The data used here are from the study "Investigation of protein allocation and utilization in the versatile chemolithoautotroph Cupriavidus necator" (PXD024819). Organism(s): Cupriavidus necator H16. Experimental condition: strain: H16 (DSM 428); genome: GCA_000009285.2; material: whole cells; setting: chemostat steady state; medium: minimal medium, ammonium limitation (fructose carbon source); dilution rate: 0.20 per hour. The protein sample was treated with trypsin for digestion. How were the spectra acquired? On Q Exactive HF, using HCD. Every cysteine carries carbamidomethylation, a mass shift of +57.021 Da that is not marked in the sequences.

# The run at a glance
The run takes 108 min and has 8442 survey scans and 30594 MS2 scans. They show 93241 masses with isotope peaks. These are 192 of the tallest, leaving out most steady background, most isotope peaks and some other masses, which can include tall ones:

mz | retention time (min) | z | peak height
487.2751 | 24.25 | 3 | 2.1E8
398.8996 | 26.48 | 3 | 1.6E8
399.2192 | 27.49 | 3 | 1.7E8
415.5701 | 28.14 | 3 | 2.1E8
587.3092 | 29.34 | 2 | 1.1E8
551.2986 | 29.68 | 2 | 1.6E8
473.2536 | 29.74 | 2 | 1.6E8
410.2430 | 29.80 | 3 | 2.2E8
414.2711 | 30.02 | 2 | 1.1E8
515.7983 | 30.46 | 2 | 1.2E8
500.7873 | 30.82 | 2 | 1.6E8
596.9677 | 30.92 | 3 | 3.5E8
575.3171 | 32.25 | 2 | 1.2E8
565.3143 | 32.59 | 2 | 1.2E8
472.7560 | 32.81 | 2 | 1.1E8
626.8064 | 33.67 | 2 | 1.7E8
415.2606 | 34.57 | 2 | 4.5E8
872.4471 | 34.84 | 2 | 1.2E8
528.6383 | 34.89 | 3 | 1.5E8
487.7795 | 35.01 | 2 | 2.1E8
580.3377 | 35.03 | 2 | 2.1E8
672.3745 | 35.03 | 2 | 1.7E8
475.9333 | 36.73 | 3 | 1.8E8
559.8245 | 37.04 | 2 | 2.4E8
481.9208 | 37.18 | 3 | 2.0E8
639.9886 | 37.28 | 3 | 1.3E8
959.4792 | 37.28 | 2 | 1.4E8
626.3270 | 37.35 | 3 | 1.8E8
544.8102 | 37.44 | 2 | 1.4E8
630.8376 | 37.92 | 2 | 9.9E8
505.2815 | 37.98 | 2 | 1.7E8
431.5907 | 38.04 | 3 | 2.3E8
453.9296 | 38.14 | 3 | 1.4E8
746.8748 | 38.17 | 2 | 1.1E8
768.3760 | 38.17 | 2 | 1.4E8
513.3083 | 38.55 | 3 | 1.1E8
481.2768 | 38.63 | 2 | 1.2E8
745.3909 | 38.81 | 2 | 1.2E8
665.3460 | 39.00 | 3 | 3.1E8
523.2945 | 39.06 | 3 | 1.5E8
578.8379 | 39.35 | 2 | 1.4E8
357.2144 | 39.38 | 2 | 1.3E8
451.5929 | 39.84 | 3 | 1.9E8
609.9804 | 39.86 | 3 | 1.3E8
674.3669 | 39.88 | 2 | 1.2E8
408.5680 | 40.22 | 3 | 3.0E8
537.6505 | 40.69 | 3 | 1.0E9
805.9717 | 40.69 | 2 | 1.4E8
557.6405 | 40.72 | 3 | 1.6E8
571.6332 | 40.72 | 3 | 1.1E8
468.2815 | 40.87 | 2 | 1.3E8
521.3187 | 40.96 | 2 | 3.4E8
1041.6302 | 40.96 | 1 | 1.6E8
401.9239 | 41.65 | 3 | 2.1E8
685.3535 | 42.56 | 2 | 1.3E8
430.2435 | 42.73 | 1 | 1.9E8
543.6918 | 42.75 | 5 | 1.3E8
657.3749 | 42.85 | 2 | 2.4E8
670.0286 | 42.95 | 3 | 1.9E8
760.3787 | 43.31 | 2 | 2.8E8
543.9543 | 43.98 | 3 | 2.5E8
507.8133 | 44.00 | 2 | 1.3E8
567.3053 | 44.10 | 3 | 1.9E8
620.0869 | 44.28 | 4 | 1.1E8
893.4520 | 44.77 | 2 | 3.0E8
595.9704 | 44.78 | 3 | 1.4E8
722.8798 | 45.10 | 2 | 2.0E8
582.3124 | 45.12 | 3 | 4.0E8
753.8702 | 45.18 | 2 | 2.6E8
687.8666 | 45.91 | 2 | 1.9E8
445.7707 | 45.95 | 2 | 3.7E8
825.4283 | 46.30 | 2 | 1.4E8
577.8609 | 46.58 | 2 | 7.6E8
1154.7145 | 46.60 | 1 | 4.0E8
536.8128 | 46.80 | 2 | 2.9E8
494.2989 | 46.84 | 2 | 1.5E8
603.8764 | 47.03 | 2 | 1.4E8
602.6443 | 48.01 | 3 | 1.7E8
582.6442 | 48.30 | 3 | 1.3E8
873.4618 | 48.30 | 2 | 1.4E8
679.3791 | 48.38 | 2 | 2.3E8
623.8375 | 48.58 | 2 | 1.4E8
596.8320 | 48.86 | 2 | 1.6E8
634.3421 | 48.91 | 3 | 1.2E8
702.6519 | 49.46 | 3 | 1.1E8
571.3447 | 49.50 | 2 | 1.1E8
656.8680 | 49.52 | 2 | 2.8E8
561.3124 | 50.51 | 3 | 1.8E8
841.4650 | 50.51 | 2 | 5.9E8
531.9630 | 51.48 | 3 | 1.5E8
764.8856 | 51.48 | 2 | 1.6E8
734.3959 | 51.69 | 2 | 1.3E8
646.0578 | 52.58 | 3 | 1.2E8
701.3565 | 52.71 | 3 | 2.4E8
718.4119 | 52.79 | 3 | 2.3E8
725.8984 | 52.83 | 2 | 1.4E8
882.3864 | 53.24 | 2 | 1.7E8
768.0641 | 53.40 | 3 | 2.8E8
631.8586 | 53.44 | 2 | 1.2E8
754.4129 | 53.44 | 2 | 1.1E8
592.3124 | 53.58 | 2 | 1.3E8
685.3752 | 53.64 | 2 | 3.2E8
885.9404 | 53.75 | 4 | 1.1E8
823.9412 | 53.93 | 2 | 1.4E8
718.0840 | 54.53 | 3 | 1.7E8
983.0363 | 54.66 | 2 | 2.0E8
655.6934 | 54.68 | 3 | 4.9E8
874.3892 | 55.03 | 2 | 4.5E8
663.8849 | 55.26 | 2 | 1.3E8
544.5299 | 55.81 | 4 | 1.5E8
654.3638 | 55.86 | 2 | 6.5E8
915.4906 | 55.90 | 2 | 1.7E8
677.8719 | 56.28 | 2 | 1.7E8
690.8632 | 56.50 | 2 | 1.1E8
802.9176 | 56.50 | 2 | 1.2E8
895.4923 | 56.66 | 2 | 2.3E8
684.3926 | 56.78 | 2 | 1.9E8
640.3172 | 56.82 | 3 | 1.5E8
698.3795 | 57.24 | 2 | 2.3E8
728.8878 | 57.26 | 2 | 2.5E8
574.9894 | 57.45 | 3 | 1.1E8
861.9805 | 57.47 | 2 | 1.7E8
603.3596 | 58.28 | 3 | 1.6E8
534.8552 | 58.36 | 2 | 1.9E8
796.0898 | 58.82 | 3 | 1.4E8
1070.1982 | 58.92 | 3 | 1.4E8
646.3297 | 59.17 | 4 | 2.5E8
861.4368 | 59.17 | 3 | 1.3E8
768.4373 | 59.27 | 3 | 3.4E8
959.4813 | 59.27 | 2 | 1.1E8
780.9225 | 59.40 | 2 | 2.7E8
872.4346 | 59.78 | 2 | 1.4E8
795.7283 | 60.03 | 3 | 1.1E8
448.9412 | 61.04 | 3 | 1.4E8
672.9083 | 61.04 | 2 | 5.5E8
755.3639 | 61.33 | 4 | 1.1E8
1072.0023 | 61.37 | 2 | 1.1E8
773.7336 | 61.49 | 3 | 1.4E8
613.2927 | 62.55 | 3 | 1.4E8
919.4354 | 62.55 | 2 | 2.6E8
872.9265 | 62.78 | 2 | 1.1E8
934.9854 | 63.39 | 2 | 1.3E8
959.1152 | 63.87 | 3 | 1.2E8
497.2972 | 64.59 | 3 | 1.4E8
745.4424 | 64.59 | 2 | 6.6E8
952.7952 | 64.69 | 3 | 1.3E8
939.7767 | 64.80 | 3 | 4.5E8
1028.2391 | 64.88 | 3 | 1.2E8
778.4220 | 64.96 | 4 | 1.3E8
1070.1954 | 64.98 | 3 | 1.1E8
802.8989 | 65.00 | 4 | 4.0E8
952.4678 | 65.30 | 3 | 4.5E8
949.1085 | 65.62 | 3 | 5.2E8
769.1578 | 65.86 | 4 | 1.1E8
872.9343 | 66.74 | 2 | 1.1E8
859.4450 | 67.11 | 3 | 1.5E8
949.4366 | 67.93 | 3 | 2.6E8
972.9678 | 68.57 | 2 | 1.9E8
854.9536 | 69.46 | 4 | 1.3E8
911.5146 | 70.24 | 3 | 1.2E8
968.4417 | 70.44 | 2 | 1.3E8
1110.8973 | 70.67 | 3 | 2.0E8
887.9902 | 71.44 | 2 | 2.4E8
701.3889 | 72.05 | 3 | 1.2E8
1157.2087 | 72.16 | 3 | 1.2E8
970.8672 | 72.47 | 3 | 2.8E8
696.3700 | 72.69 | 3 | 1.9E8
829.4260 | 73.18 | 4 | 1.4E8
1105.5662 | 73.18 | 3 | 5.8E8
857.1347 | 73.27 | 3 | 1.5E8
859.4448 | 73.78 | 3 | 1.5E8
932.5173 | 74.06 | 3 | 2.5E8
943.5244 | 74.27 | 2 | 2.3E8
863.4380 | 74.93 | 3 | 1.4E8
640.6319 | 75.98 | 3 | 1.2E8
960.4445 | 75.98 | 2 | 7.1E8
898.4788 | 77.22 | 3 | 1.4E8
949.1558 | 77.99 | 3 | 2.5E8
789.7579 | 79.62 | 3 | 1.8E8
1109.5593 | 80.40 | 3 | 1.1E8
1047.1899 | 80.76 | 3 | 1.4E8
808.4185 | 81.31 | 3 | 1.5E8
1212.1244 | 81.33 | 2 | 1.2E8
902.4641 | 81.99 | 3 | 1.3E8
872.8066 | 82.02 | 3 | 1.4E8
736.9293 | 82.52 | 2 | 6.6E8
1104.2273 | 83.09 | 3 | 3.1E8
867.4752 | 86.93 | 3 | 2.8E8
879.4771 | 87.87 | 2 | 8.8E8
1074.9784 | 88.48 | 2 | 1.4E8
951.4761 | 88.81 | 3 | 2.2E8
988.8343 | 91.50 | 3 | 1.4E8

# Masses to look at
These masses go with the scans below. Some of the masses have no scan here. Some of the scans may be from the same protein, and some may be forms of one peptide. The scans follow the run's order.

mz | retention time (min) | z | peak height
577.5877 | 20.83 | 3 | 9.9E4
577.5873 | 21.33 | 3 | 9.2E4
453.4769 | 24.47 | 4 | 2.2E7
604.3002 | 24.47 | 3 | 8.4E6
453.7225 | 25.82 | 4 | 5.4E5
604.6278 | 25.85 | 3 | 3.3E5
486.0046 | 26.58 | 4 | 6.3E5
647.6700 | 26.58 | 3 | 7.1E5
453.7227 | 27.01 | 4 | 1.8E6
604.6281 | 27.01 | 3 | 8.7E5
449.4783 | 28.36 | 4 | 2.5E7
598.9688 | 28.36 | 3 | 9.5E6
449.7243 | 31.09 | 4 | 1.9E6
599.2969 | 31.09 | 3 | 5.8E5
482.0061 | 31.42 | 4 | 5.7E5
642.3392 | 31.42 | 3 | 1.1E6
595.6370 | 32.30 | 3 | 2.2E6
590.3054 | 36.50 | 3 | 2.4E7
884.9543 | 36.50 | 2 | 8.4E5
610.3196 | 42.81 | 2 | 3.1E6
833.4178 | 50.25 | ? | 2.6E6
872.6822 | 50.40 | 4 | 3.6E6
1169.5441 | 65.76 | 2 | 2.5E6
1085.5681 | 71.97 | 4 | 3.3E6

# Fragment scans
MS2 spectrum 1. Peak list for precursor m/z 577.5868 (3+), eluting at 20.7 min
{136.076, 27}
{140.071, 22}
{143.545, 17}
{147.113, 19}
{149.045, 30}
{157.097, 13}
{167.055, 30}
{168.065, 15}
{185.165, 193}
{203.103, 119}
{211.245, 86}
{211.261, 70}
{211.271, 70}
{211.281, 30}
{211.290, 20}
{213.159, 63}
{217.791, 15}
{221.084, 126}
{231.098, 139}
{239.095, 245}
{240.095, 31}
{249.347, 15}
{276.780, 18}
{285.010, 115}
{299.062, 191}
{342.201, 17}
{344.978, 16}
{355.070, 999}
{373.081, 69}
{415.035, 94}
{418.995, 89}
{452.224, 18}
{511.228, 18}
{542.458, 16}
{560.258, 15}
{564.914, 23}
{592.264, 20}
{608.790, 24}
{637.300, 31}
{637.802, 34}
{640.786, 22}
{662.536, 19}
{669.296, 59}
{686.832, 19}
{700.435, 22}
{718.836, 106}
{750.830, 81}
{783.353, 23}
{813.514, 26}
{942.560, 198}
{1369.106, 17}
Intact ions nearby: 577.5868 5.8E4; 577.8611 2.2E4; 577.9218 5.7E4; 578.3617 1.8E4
Possible identities: {"TEYGPGTDM(ox)RVDM(ox)AR": "90%"}
Fragment matches: 592.264 (y10++), 640.786 (y11++), 669.296 (y12++), 750.830 (y13++), 231.098 (b2), 608.790 (y11-CH4SO++), 637.300 (y12-CH4SO++), 718.836 (y13-CH4SO++), 203.103 (a2), 136.076 (immonium Y), 637.802 (y12-CH4SO++ 13C)

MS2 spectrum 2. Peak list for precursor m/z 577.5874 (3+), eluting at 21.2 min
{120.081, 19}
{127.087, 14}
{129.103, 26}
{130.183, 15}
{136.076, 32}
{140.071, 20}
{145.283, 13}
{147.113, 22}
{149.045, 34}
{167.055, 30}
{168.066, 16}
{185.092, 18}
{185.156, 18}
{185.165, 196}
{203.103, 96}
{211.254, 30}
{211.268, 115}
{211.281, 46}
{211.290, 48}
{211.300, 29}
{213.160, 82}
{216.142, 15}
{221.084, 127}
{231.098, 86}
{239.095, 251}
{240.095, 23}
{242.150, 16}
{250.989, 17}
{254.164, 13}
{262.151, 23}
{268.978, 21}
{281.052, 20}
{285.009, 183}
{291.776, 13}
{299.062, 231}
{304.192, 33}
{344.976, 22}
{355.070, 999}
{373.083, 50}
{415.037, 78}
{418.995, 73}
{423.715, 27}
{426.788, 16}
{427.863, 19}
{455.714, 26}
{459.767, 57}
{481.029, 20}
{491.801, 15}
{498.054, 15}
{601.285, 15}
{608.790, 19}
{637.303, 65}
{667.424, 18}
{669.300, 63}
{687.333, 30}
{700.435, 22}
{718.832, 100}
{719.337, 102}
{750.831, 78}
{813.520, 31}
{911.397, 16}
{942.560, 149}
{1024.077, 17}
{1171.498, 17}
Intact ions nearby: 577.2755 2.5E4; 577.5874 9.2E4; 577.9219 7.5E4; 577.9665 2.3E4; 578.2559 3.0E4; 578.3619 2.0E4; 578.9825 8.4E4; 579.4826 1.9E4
Same precursor as scan 1 and at about the same time. Recurring here: that scan's b2, y12++ and y13++.
Possible identities: {"TEYGPGTDM(ox)RVDM(ox)AR": "60%"}
Fragment matches: 455.714 (y7++), 669.300 (y12++), 750.831 (y13++), 231.098 (b2), 423.715 (y7-CH4SO++), 637.303 (y12-CH4SO++), 718.832 (y13-CH4SO++), 203.103 (a2), 136.076 (immonium Y), 719.337 (y13-CH4SO++ 13C)

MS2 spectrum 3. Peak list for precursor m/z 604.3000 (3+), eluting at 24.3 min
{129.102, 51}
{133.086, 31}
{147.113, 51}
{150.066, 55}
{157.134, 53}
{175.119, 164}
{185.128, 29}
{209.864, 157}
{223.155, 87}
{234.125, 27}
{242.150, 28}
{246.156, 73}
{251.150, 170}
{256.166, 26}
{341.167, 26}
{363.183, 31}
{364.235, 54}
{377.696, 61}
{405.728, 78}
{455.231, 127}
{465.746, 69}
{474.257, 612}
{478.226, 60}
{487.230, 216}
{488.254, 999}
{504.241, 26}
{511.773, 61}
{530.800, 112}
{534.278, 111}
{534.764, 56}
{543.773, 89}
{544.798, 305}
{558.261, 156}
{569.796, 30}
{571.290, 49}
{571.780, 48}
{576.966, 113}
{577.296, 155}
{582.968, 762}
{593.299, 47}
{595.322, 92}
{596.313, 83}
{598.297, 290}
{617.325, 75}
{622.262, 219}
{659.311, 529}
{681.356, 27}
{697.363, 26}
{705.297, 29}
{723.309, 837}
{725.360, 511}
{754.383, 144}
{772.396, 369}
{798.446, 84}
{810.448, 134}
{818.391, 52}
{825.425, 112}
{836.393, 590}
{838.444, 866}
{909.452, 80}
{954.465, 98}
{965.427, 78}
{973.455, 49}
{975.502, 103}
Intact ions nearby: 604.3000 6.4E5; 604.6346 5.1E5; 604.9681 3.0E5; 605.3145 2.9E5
Possible identities: {"GPGREVELHLTGNM(ox)ER": "99%"}
Fragment matches: 175.119 (y1), 622.262 (y5), 723.309 (y6), 836.393 (y7), 973.455 (y8), 487.230 (y8++), 543.773 (y9++), 596.313 (b6), 725.360 (b7), 363.183 (b7++), 838.444 (b8), 975.502 (b9), 488.254 (b9++), 544.798 (b10++), 595.322 (b11++), 558.261 (y5-CH4SO), 659.311 (y6-CH4SO), 705.297 (y6-H2O), 772.396 (y7-CH4SO), 818.391 (y7-H2O), 909.452 (y8-CH4SO), 455.231 (y8-CH4SO++), 478.226 (y8-H2O++), 511.773 (y9-CH4SO++), 534.764 (y9-H2O++), 697.363 (a7), 810.448 (a8), 582.968 (prec-CH4SO+++), 598.297 (prec-H2O+++), 223.155 (int(LH-CO)), 251.150 (int(LH)), 364.235 (int(LHL))

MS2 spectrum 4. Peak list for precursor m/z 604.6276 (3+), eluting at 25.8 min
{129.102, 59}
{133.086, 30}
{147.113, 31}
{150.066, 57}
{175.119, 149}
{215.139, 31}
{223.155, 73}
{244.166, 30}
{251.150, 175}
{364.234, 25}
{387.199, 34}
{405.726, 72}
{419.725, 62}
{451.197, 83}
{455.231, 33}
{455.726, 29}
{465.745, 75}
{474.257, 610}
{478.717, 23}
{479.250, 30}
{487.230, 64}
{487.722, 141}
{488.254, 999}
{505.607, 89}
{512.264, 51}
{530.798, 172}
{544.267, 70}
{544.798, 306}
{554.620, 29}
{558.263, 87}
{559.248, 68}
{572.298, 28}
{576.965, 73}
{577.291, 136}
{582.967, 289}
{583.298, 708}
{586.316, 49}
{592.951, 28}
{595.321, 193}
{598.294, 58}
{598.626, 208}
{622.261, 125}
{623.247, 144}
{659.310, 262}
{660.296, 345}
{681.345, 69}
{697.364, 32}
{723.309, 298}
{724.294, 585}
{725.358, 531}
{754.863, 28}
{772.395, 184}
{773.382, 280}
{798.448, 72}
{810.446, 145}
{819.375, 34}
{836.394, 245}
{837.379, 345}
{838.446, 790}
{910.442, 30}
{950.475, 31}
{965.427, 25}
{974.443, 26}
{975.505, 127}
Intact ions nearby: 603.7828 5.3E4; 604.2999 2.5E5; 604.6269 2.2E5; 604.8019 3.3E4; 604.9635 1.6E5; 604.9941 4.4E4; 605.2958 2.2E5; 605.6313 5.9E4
Compared with scan 3, this peptide measures about 0.98 Da heavier. Shared peaks include that scan's b7, b8, b9, b9++, b10++, b11++ and y1. Moved by the same mass, divided by the ion's charge: scan 3's y5 to 623.247, y6 to 724.294, y7 to 837.379, y8 to 974.443, y8++ to 487.722.
Possible identities: {"GPGREVELHLTGN(deam)M(ox)ER": "98%"}
Fragment matches: 175.119 (y1), 451.197 (y3), 623.247 (y5), 724.294 (y6), 837.379 (y7), 974.443 (y8), 487.722 (y8++), 544.267 (y9++), 725.358 (b7), 838.446 (b8), 419.725 (b8++), 975.505 (b9), 488.254 (b9++), 544.798 (b10++), 595.321 (b11++), 681.345 (b13++), 754.863 (b14++), 387.199 (y3-CH4SO), 559.248 (y5-CH4SO), 660.296 (y6-CH4SO), 773.382 (y7-CH4SO), 910.442 (y8-CH4SO), 455.726 (y8-CH4SO++), 478.717 (y8-H2O++), 512.264 (y9-CH4SO++), 479.250 (b9-H2O++), 586.316 (b11-H2O++), 697.364 (a7), 810.446 (a8), 583.298 (prec-CH4SO+++), 598.626 (prec-H2O+++), 215.139 (int(LT)), 223.155 (int(LH-CO)), 251.150 (int(LH)), 364.234 (int(LHL))

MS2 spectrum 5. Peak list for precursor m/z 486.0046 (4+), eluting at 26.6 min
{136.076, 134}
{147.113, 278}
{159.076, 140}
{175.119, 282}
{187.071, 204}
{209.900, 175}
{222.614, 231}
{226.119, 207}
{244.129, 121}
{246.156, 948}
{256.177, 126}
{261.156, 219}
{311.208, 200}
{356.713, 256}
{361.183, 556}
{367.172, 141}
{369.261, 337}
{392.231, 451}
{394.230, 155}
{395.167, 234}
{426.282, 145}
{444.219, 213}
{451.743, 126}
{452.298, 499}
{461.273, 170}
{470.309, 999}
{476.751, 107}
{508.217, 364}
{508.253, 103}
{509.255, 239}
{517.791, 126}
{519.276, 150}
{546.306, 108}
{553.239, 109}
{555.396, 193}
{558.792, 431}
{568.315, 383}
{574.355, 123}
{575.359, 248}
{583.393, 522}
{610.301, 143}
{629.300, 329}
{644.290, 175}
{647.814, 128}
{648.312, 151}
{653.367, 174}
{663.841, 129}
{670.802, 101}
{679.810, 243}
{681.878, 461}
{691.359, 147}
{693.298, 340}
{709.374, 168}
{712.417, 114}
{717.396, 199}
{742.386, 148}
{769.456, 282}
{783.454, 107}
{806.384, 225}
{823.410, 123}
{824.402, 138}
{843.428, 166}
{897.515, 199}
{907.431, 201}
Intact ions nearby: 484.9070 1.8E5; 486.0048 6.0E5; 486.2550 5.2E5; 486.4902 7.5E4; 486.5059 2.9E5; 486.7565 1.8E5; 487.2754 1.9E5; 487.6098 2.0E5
Possible identities: {"RVLTLADQHTIGGAM(ox)DAR": "99%"}
Fragment matches: 175.119 (y1), 246.156 (y2), 361.183 (y3), 508.217 (y4), 693.298 (y7), 806.384 (y8), 907.431 (y9), 644.290 (y12++), 679.810 (y13++), 256.177 (b2), 369.261 (b3), 470.309 (b4), 583.393 (b5), 769.456 (b7), 897.515 (b8), 517.791 (b9++), 568.315 (b10++), 653.367 (b12++), 681.878 (b13++), 717.396 (b14++), 444.219 (y4-CH4SO), 629.300 (y7-CH4SO), 742.386 (y8-CH4SO), 843.428 (y9-CH4SO), 647.814 (y13-CH4SO++), 670.802 (y13-H2O++), 452.298 (b4-H2O), 555.396 (a5), 159.076 (int(AD-CO)), 187.071 (int(AD)), 367.172 (int(QHT)), 648.312 (y13-CH4SO++ 13C)

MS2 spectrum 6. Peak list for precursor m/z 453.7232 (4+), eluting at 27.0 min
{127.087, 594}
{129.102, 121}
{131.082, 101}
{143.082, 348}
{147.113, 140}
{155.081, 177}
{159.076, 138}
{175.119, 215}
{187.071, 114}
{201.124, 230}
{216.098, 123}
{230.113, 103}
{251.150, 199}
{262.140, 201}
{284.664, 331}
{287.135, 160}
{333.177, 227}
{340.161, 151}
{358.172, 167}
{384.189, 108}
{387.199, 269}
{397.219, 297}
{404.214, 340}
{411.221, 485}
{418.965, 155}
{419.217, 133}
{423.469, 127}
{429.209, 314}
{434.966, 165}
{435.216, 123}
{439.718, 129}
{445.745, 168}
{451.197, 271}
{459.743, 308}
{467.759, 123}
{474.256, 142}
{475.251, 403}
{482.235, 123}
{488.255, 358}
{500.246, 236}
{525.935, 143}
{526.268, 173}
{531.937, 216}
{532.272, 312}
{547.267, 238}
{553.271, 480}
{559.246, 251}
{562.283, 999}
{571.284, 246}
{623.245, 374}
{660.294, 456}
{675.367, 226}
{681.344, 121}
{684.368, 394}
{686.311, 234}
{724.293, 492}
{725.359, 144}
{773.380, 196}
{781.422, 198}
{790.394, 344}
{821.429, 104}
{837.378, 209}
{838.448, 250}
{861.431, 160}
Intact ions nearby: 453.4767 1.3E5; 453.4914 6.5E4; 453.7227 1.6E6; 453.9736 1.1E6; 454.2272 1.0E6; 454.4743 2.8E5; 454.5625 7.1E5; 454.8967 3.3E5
Same neutral mass as scan 4, at another charge. Shared peaks include scan 4's b8, b9++, b13++, y1, y3, y5, y6 and y7.
Possible identities: {"GPGREVELHLTGN(deam)M(ox)ER": "98%"}
Fragment matches: 175.119 (y1), 451.197 (y3), 623.245 (y5), 724.293 (y6), 837.378 (y7), 482.235 (y12+++), 553.271 (y14+++), 155.081 (b2), 725.359 (b7), 838.448 (b8), 488.255 (b9++), 397.219 (b11+++), 681.344 (b13++), 287.135 (y2-NH3), 387.199 (y3-CH4SO), 559.246 (y5-CH4SO), 660.294 (y6-CH4SO), 773.380 (y7-CH4SO), 127.087 (a2)

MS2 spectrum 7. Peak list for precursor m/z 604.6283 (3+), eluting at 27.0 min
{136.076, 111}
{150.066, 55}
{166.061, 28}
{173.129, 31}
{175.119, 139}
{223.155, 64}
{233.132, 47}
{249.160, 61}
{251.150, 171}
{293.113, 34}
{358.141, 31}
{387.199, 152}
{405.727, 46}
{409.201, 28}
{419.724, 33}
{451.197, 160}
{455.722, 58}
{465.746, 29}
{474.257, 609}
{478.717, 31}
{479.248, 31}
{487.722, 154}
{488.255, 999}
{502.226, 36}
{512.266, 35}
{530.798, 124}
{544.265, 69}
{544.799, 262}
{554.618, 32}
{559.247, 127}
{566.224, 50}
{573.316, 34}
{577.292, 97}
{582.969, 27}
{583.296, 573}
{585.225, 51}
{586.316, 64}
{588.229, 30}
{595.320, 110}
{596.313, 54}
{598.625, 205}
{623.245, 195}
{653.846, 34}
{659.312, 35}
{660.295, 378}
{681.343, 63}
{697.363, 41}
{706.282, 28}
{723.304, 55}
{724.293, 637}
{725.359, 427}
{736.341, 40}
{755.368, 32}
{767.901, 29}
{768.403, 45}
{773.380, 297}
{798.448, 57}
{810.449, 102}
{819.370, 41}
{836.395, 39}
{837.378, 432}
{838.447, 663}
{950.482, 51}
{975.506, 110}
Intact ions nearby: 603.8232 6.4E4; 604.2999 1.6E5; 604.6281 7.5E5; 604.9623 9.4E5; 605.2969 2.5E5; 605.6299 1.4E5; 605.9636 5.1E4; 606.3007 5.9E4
Same neutral mass as scan 6, at another charge and at about the same time. Shared peaks include that scan's b8, b9++, b13++, y1, y3, y5, y6 and y7.
Possible identities: {"GPGREVELHLTGN(deam)M(ox)ER": "99%"}
Fragment matches: 175.119 (y1), 451.197 (y3), 566.224 (y4), 623.245 (y5), 724.293 (y6), 837.378 (y7), 487.722 (y8++), 544.265 (y9++), 596.313 (b6), 725.359 (b7), 838.447 (b8), 419.724 (b8++), 975.506 (b9), 488.255 (b9++), 544.799 (b10++), 595.320 (b11++), 681.343 (b13++), 387.199 (y3-CH4SO), 502.226 (y4-CH4SO), 559.247 (y5-CH4SO), 660.295 (y6-CH4SO), 706.282 (y6-H2O), 773.380 (y7-CH4SO), 455.722 (y8-CH4SO++), 478.717 (y8-H2O++), 512.266 (y9-CH4SO++), 479.248 (b9-H2O++), 586.316 (b11-H2O++), 697.363 (a7), 810.449 (a8), 583.296 (prec-CH4SO+++), 598.625 (prec-H2O+++), 223.155 (int(LH-CO)), 251.150 (int(LH))

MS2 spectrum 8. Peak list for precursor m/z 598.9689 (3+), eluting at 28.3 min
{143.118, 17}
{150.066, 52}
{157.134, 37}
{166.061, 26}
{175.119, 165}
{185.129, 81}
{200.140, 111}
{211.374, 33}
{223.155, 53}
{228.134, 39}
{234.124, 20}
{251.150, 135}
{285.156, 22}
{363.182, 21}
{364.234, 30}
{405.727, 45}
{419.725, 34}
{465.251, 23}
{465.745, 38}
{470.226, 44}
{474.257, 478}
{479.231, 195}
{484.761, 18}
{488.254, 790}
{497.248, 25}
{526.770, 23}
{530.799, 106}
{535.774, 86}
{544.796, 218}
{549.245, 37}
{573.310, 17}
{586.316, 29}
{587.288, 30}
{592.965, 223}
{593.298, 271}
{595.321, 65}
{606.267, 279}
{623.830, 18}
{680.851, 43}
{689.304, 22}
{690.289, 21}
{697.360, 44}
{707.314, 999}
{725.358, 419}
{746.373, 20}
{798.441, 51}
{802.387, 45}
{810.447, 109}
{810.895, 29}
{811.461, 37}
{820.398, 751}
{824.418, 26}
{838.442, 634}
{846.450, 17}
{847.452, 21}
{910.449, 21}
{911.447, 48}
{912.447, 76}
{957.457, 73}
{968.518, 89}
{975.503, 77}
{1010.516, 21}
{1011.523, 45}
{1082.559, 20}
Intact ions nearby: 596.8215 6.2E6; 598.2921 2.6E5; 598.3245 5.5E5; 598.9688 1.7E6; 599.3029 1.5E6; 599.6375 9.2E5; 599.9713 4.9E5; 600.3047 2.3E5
Compared with scan 3, this peptide measures about 15.99 Da lighter. Recurring here: scan 3's b7, b7++, b8, b9, b9++, b10++, b11++ and y1. Moved by the same mass, divided by the ion's charge: scan 3's y5 to 606.267, y6 to 707.314, y7 to 820.398, y8 to 957.457, y8++ to 479.231.
Possible identities: {"GPGREVELHLTGNMER": "99%"}
Fragment matches: 175.119 (y1), 549.245 (y4), 606.267 (y5), 707.314 (y6), 820.398 (y7), 957.457 (y8), 479.231 (y8++), 535.774 (y9++), 497.248 (b5), 725.358 (b7), 363.182 (b7++), 838.442 (b8), 419.725 (b8++), 975.503 (b9), 488.254 (b9++), 544.796 (b10++), 595.321 (b11++), 623.830 (b12++), 680.851 (b13++), 746.373 (b14++), 810.895 (b15++), 689.304 (y6-H2O), 690.289 (y6-NH3), 802.387 (y7-H2O), 470.226 (y8-H2O++), 526.770 (y9-H2O++), 586.316 (b11-H2O++), 697.360 (a7), 810.447 (a8), 592.965 (prec-H2O+++), 593.298 (prec-NH3+++), 223.155 (int(LH-CO)), 251.150 (int(LH)), 364.234 (int(LHL))

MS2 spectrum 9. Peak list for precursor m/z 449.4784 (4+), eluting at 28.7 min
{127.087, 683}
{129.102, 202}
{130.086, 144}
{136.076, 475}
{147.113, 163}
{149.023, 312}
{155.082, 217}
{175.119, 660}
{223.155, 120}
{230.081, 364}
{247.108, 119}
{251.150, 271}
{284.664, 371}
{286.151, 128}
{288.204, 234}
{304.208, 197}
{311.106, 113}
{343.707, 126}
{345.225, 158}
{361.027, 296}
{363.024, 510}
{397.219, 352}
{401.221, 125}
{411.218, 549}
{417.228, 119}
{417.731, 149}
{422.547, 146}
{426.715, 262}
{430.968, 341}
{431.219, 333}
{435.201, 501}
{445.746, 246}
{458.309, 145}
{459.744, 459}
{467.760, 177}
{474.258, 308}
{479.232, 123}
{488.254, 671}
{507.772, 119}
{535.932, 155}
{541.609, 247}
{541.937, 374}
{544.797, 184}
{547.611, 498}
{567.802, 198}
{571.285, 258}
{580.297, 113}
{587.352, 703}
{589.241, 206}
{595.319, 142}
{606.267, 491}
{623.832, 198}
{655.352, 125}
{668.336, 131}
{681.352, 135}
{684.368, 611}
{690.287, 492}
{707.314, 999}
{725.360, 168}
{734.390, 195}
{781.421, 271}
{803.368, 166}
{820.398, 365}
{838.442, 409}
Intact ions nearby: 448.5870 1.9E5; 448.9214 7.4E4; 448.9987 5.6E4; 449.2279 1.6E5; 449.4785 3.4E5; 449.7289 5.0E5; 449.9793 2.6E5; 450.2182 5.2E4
The same neutral mass as scan 8, at another charge and at about the same time. Recurring here: that scan's b10++, b11++, b12++, y1, y5, y6, y7 and y8++.
Possible identities: {"GPGREVELHLTGNMER": "99%"}
Fragment matches: 175.119 (y1), 435.201 (y3), 606.267 (y5), 707.314 (y6), 820.398 (y7), 479.232 (y8++), 547.611 (y14+++), 155.082 (b2), 725.360 (b7), 838.442 (b8), 488.254 (b9++), 544.797 (b10++), 595.319 (b11++), 397.219 (b11+++), 623.832 (b12++), 286.151 (y2-H2O), 589.241 (y5-NH3), 690.287 (y6-NH3), 803.368 (y7-NH3), 127.087 (a2), 223.155 (int(LH-CO)), 251.150 (int(LH)), 668.336 (int(PGREVE))

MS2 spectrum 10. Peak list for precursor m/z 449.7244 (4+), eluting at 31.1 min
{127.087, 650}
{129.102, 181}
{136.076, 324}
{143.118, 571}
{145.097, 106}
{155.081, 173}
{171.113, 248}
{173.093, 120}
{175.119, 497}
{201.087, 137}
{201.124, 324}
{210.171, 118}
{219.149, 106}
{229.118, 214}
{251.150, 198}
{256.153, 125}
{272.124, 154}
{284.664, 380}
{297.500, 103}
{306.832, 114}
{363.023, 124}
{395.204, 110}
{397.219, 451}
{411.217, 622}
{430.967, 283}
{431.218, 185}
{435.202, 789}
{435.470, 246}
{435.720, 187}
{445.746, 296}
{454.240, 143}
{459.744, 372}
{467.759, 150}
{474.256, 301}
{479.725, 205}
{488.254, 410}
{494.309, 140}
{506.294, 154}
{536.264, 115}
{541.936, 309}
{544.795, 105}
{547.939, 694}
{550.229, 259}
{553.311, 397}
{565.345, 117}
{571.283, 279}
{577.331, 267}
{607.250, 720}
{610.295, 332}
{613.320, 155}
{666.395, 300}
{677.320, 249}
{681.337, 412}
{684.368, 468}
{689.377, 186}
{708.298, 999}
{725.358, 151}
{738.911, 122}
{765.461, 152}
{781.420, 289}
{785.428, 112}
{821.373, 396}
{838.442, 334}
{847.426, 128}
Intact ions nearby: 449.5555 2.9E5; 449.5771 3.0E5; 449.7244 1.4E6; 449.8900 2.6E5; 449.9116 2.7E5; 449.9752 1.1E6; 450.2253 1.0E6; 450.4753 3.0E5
Compared with scan 8, this peptide measures about 0.98 Da heavier. Shared peaks include that scan's b7, b8, b9++, b10++ and y1. Moved by the same mass, divided by the ion's charge: that scan's b13++ to 681.337, y4 to 550.229, y5 to 607.250, y6 to 708.298, y8++ to 479.725.
Possible identities: {"GPGREVELHLTGN(deam)MER": "99%"}
Fragment matches: 175.119 (y1), 435.202 (y3), 550.229 (y4), 607.250 (y5), 708.298 (y6), 479.725 (y8++), 536.264 (y9++), 547.939 (y14+++), 435.470 (y15++++), 155.081 (b2), 725.358 (b7), 838.442 (b8), 488.254 (b9++), 544.795 (b10++), 397.219 (b11+++), 681.337 (b13++), 127.087 (a2), 201.124 (int(EV-CO)), 229.118 (int(EV)), 251.150 (int(LH)), 435.720 (y15++++ 13C)

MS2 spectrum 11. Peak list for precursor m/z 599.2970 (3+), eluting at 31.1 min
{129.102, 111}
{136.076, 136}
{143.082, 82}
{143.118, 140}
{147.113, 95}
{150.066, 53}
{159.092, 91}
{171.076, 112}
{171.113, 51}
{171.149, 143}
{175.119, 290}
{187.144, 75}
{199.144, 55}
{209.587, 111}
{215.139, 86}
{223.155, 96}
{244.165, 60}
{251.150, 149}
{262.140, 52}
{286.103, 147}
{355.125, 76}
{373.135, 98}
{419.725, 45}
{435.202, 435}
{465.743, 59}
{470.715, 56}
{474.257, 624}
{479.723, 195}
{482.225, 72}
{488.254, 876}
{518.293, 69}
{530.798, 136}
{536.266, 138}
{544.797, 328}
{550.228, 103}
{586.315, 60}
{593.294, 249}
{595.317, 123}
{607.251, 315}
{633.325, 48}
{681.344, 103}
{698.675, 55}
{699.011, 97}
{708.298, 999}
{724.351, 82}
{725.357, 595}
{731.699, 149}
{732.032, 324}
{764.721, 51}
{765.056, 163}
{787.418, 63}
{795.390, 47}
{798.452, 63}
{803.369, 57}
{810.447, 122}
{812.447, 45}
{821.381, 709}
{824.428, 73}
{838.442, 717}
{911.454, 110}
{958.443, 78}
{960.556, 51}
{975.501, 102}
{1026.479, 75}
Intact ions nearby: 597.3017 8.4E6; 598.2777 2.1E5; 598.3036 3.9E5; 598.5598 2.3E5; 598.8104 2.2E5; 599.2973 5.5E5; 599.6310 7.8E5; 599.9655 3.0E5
The same neutral mass as scan 10, at another charge and at about the same time. Shared peaks include scan 10's b13++, y1, y3, y4, y5, y6, y8++ and y9++.
Possible identities: {"GPGREVELHLTGN(deam)MER": "99%"}
Fragment matches: 175.119 (y1), 435.202 (y3), 550.228 (y4), 607.251 (y5), 708.298 (y6), 821.381 (y7), 958.443 (y8), 479.723 (y8++), 536.266 (y9++), 725.357 (b7), 838.442 (b8), 419.725 (b8++), 975.501 (b9), 488.254 (b9++), 544.797 (b10++), 595.317 (b11++), 681.344 (b13++), 803.369 (y7-H2O), 470.715 (y8-H2O++), 586.315 (b11-H2O++), 810.447 (a8), 593.294 (prec-H2O+++), 187.144 (int(LT-CO)), 215.139 (int(LT)), 223.155 (int(LH-CO)), 251.150 (int(LH))

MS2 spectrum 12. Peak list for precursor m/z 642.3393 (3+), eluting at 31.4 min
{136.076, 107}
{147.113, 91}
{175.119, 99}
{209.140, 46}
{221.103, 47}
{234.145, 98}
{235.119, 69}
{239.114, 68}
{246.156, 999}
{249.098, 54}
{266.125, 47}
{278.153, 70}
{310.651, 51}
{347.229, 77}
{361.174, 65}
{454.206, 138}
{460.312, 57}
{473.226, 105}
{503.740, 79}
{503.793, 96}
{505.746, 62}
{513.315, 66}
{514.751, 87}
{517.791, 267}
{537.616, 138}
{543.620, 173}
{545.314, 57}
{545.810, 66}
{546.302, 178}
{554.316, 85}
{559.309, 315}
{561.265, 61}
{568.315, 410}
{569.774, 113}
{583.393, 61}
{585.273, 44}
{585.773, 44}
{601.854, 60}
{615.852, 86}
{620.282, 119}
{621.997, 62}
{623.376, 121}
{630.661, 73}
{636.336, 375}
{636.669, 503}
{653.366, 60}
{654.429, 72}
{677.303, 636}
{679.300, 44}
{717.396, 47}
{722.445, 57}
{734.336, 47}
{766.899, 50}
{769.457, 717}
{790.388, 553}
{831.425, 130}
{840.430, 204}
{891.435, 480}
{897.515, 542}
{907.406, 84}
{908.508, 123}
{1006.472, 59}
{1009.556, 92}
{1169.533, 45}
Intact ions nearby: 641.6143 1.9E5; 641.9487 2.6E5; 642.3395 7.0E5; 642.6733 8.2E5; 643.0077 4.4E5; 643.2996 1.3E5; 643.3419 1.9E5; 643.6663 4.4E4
Compared with scan 5, the neutral mass is about 15.99 Da lighter. Recurring here: that scan's b7, b8, b9++, b10++, b12++, b14++, y1 and y2. Shifted by that mass: scan 5's y7 to 677.303, y8 to 790.388, y9 to 891.435.
Possible identities: {"RVLTLADQHTIGGAMDAR": "99%"}
Fragment matches: 175.119 (y1), 246.156 (y2), 620.282 (y6), 677.303 (y7), 790.388 (y8), 891.435 (y9), 514.751 (y10++), 583.393 (b5), 654.429 (b6), 769.457 (b7), 897.515 (b8), 517.791 (b9++), 568.315 (b10++), 653.366 (b12++), 717.396 (b14++), 840.430 (b16++), 505.746 (y10-H2O++), 569.774 (y11-H2O++), 559.309 (b10-H2O++), 615.852 (b11-H2O++), 831.425 (b16-H2O++), 636.336 (prec-H2O+++), 636.669 (prec-NH3+++), 221.103 (int(HT-H2O)), 239.114 (int(HT)), 266.125 (int(QH))

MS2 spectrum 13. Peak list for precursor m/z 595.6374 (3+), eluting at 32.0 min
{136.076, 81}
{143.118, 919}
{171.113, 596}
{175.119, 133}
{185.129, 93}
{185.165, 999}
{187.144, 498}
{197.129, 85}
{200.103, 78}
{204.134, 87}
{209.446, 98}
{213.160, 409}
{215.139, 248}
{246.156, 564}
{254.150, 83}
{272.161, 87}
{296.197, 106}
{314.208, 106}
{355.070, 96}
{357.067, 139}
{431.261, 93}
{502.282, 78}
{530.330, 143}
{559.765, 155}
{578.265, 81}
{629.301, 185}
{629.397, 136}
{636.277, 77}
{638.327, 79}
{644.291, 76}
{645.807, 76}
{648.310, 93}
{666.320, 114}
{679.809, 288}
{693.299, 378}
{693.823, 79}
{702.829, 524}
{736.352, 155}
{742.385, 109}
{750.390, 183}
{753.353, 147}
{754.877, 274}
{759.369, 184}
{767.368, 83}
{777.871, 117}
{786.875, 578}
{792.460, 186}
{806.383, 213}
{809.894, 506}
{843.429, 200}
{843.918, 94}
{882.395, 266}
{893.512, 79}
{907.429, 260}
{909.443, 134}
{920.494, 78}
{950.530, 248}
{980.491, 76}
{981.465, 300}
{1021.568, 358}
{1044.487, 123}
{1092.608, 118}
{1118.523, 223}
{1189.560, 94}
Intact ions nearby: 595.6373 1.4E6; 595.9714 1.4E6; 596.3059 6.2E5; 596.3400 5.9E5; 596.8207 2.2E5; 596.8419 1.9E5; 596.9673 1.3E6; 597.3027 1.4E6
Against scan 5, the neutral mass is about 156.10 Da lighter. The peaks in common include that scan's y1, y2, y7, y8, y9, y12++ and y13++. Shifted by that mass: scan 5's b3 to 213.160 (b2 here), b4 to 314.208 (b3 here).
Possible identities: {"VLTLADQHTIGGAM(ox)DAR": "99%"}
Fragment matches: 175.119 (y1), 246.156 (y2), 636.277 (y6), 693.299 (y7), 806.383 (y8), 907.429 (y9), 1044.487 (y10), 644.291 (y12++), 679.809 (y13++), 736.352 (y14++), 786.875 (y15++), 213.160 (b2), 314.208 (b3), 1092.608 (b10), 629.301 (y7-CH4SO), 742.385 (y8-CH4SO), 843.429 (y9-CH4SO), 980.491 (y10-CH4SO), 578.265 (y11-NH3++), 754.877 (y15-CH4SO++), 777.871 (y15-H2O++), 296.197 (b3-H2O), 185.165 (a2), 254.150 (int(TIG-H2O)), 272.161 (int(TIG))

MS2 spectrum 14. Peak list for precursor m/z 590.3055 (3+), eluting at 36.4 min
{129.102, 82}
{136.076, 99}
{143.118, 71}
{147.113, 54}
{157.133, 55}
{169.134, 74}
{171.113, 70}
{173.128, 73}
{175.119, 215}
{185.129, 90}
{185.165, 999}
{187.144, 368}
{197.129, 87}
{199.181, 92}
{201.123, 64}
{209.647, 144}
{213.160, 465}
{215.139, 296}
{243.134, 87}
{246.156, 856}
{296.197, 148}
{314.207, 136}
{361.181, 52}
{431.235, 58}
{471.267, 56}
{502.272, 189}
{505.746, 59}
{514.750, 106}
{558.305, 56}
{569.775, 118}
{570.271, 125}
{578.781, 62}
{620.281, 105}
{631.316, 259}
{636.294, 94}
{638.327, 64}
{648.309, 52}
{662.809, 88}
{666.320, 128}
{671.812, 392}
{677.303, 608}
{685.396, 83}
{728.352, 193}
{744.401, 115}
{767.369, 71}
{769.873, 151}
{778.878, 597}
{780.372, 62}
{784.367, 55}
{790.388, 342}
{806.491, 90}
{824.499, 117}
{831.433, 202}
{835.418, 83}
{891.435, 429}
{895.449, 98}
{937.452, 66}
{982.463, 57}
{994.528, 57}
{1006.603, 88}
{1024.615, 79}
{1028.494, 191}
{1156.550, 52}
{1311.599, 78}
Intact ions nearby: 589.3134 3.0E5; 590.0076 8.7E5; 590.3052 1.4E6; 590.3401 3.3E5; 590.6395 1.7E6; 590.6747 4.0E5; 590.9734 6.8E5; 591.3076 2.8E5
Relative to scan 13, this peptide measures about 16.00 Da lighter. Recurring here: scan 13's b2, b3, y1 and y2. Shifted by that mass: scan 13's y6 to 620.281, y7 to 677.303, y8 to 790.388, y9 to 891.435, y10 to 1028.494.
Possible identities: {"VLTLADQHTIGGAMDAR": "99%"}
Fragment matches: 175.119 (y1), 246.156 (y2), 361.181 (y3), 620.281 (y6), 677.303 (y7), 790.388 (y8), 891.435 (y9), 1028.494 (y10), 514.750 (y10++), 1156.550 (y11), 578.781 (y11++), 636.294 (y12++), 671.812 (y13++), 728.352 (y14++), 778.878 (y15++), 835.418 (y16++), 213.160 (b2), 314.207 (b3), 505.746 (y10-H2O++), 569.775 (y11-H2O++), 570.271 (y11-NH3++), 662.809 (y13-H2O++), 769.873 (y15-H2O++), 296.197 (b3-H2O), 185.165 (a2), 143.118 (int(IG-CO)), 157.133 (int(LA-CO)), 171.113 (int(IG)), 185.129 (int(LA)), 187.144 (int(LT-CO)), 197.129 (int(LT-H2O)), 215.139 (int(LT))
Likely co-fragmented peptide: LLARPTATLSLEAQQR, 3+, precursor 590.01. Ions: 431.235 (y3), 502.272 (y4), 631.316 (y5), 744.401 (y6), 824.499 (b8), 831.433 (y7), 1024.615 (b10)

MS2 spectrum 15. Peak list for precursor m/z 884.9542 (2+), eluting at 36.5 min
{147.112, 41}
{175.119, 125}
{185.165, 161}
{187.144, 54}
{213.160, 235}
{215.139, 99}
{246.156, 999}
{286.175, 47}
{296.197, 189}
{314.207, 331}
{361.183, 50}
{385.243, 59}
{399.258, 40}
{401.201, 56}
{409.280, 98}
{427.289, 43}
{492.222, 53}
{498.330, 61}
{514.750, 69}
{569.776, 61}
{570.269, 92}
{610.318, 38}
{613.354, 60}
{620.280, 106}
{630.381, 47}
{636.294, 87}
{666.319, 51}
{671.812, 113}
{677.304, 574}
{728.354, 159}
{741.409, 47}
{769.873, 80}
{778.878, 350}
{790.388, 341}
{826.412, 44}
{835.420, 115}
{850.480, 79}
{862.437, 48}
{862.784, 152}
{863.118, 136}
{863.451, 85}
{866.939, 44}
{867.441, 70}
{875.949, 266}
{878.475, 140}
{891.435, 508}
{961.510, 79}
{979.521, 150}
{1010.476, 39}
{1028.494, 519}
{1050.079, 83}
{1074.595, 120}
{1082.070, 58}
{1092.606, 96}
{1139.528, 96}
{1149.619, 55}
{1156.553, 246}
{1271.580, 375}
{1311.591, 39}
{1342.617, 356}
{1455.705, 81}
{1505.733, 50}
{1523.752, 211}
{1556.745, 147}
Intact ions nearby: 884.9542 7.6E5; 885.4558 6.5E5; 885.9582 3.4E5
The same neutral mass as scan 14, at another charge and at about the same time. The peaks in common include scan 14's y10, y10++, y11, y12++, y13++, y14++, y15++ and y16++.
Possible identities: {"VLTLADQHTIGGAMDAR": "99%"}
Fragment matches: 175.119 (y1), 246.156 (y2), 361.183 (y3), 492.222 (y4), 620.280 (y6), 677.304 (y7), 790.388 (y8), 891.435 (y9), 1028.494 (y10), 514.750 (y10++), 1156.553 (y11), 1271.580 (y12), 636.294 (y12++), 1342.617 (y13), 671.812 (y13++), 1455.705 (y14), 728.354 (y14++), 1556.745 (y15), 778.878 (y15++), 835.420 (y16++), 213.160 (b2), 314.207 (b3), 427.289 (b4), 498.330 (b5), 613.354 (b6), 741.409 (b7), 878.475 (b8), 979.521 (b9), 1092.606 (b10), 1149.619 (b11), 1523.752 (b15), 1010.476 (y10-H2O), 1139.528 (y11-NH3), 569.776 (y11-H2O++), 570.269 (y11-NH3++), 769.873 (y15-H2O++), 826.412 (y16-H2O++), 296.197 (b3-H2O), 409.280 (b4-H2O), 961.510 (b9-H2O), 1074.595 (b10-H2O), 1505.733 (b15-H2O), 185.165 (a2), 850.480 (a8), 875.949 (prec-H2O++), 187.144 (int(LT-CO)), 215.139 (int(LT)), 286.175 (int(TLA)), 399.258 (int(LTLA)), 401.201 (int(TLAD))

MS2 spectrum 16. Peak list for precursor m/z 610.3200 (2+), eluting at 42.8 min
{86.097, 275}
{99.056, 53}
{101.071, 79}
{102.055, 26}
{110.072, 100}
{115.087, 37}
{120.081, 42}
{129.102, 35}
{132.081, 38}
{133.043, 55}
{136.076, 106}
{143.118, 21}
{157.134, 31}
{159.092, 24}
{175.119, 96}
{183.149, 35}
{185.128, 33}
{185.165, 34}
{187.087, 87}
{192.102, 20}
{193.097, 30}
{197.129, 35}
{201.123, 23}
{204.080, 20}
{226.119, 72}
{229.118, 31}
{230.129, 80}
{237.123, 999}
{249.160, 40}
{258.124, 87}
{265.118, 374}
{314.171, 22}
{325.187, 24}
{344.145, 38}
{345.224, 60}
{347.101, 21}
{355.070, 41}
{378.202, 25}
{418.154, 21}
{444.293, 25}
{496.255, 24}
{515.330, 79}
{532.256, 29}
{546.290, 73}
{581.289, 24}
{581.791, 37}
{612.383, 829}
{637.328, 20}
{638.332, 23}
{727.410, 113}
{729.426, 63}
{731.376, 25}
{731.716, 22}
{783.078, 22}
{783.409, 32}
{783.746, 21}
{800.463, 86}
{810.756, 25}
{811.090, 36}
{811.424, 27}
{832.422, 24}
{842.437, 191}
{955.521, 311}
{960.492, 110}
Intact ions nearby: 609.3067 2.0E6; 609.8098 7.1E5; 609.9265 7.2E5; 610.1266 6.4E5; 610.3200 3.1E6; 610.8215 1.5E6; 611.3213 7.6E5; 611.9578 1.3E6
Possible identities: {"TYLDDPGIGLR": "99%"}
Fragment matches: 175.119 (y1), 345.224 (y3), 515.330 (y5), 612.383 (y6), 727.410 (y7), 842.437 (y8), 955.521 (y9), 265.118 (b2), 378.202 (b3), 237.123 (a2), 201.123 (int(LD-CO)), 229.118 (int(LD)), 325.187 (int(PGIG)), 344.145 (int(LDD)), 86.097 (immonium L/I), 136.076 (immonium Y)

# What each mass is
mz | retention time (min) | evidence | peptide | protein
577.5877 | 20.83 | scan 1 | TEYGPGTDM(ox)RVDM(ox)AR | copA
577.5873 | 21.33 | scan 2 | TEYGPGTDM(ox)RVDM(ox)AR (uncertain) | copA, if the peptide is right
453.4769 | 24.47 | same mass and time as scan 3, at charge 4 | GPGREVELHLTGNM(ox)ER | copA
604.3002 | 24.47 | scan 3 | GPGREVELHLTGNM(ox)ER | copA
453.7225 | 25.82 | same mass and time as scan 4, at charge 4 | GPGREVELHLTGN(deam)M(ox)ER | copA
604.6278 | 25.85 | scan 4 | GPGREVELHLTGN(deam)M(ox)ER | copA
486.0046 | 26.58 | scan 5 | RVLTLADQHTIGGAM(ox)DAR | copA
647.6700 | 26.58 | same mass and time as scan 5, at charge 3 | RVLTLADQHTIGGAM(ox)DAR | copA
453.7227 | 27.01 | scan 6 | GPGREVELHLTGN(deam)M(ox)ER | copA
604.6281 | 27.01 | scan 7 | GPGREVELHLTGN(deam)M(ox)ER | copA
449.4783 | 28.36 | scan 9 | GPGREVELHLTGNMER | copA
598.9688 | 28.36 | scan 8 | GPGREVELHLTGNMER | copA
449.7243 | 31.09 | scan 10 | GPGREVELHLTGN(deam)MER | copA
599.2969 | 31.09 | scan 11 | GPGREVELHLTGN(deam)MER | copA
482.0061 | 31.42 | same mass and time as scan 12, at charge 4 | RVLTLADQHTIGGAMDAR | copA
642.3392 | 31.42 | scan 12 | RVLTLADQHTIGGAMDAR | copA
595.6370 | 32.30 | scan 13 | VLTLADQHTIGGAM(ox)DAR | copA
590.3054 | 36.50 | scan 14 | VLTLADQHTIGGAMDAR | copA
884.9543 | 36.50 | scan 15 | VLTLADQHTIGGAMDAR | copA
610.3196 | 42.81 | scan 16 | TYLDDPGIGLR | copA
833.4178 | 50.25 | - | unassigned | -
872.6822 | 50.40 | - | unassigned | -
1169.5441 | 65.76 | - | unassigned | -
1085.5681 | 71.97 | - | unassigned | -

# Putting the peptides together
- Scans 1, 3, 4, 5, 6, 7, 8, 9, 10, 11, 12, 13, 14, 15 and 16: 5 peptides of Copper resistance protein A, multi-copper oxidase (copA, Q0JZ57). These scans cover residues 449-474 and 479-512 of its 614 residues. Scan 2 may belong here too.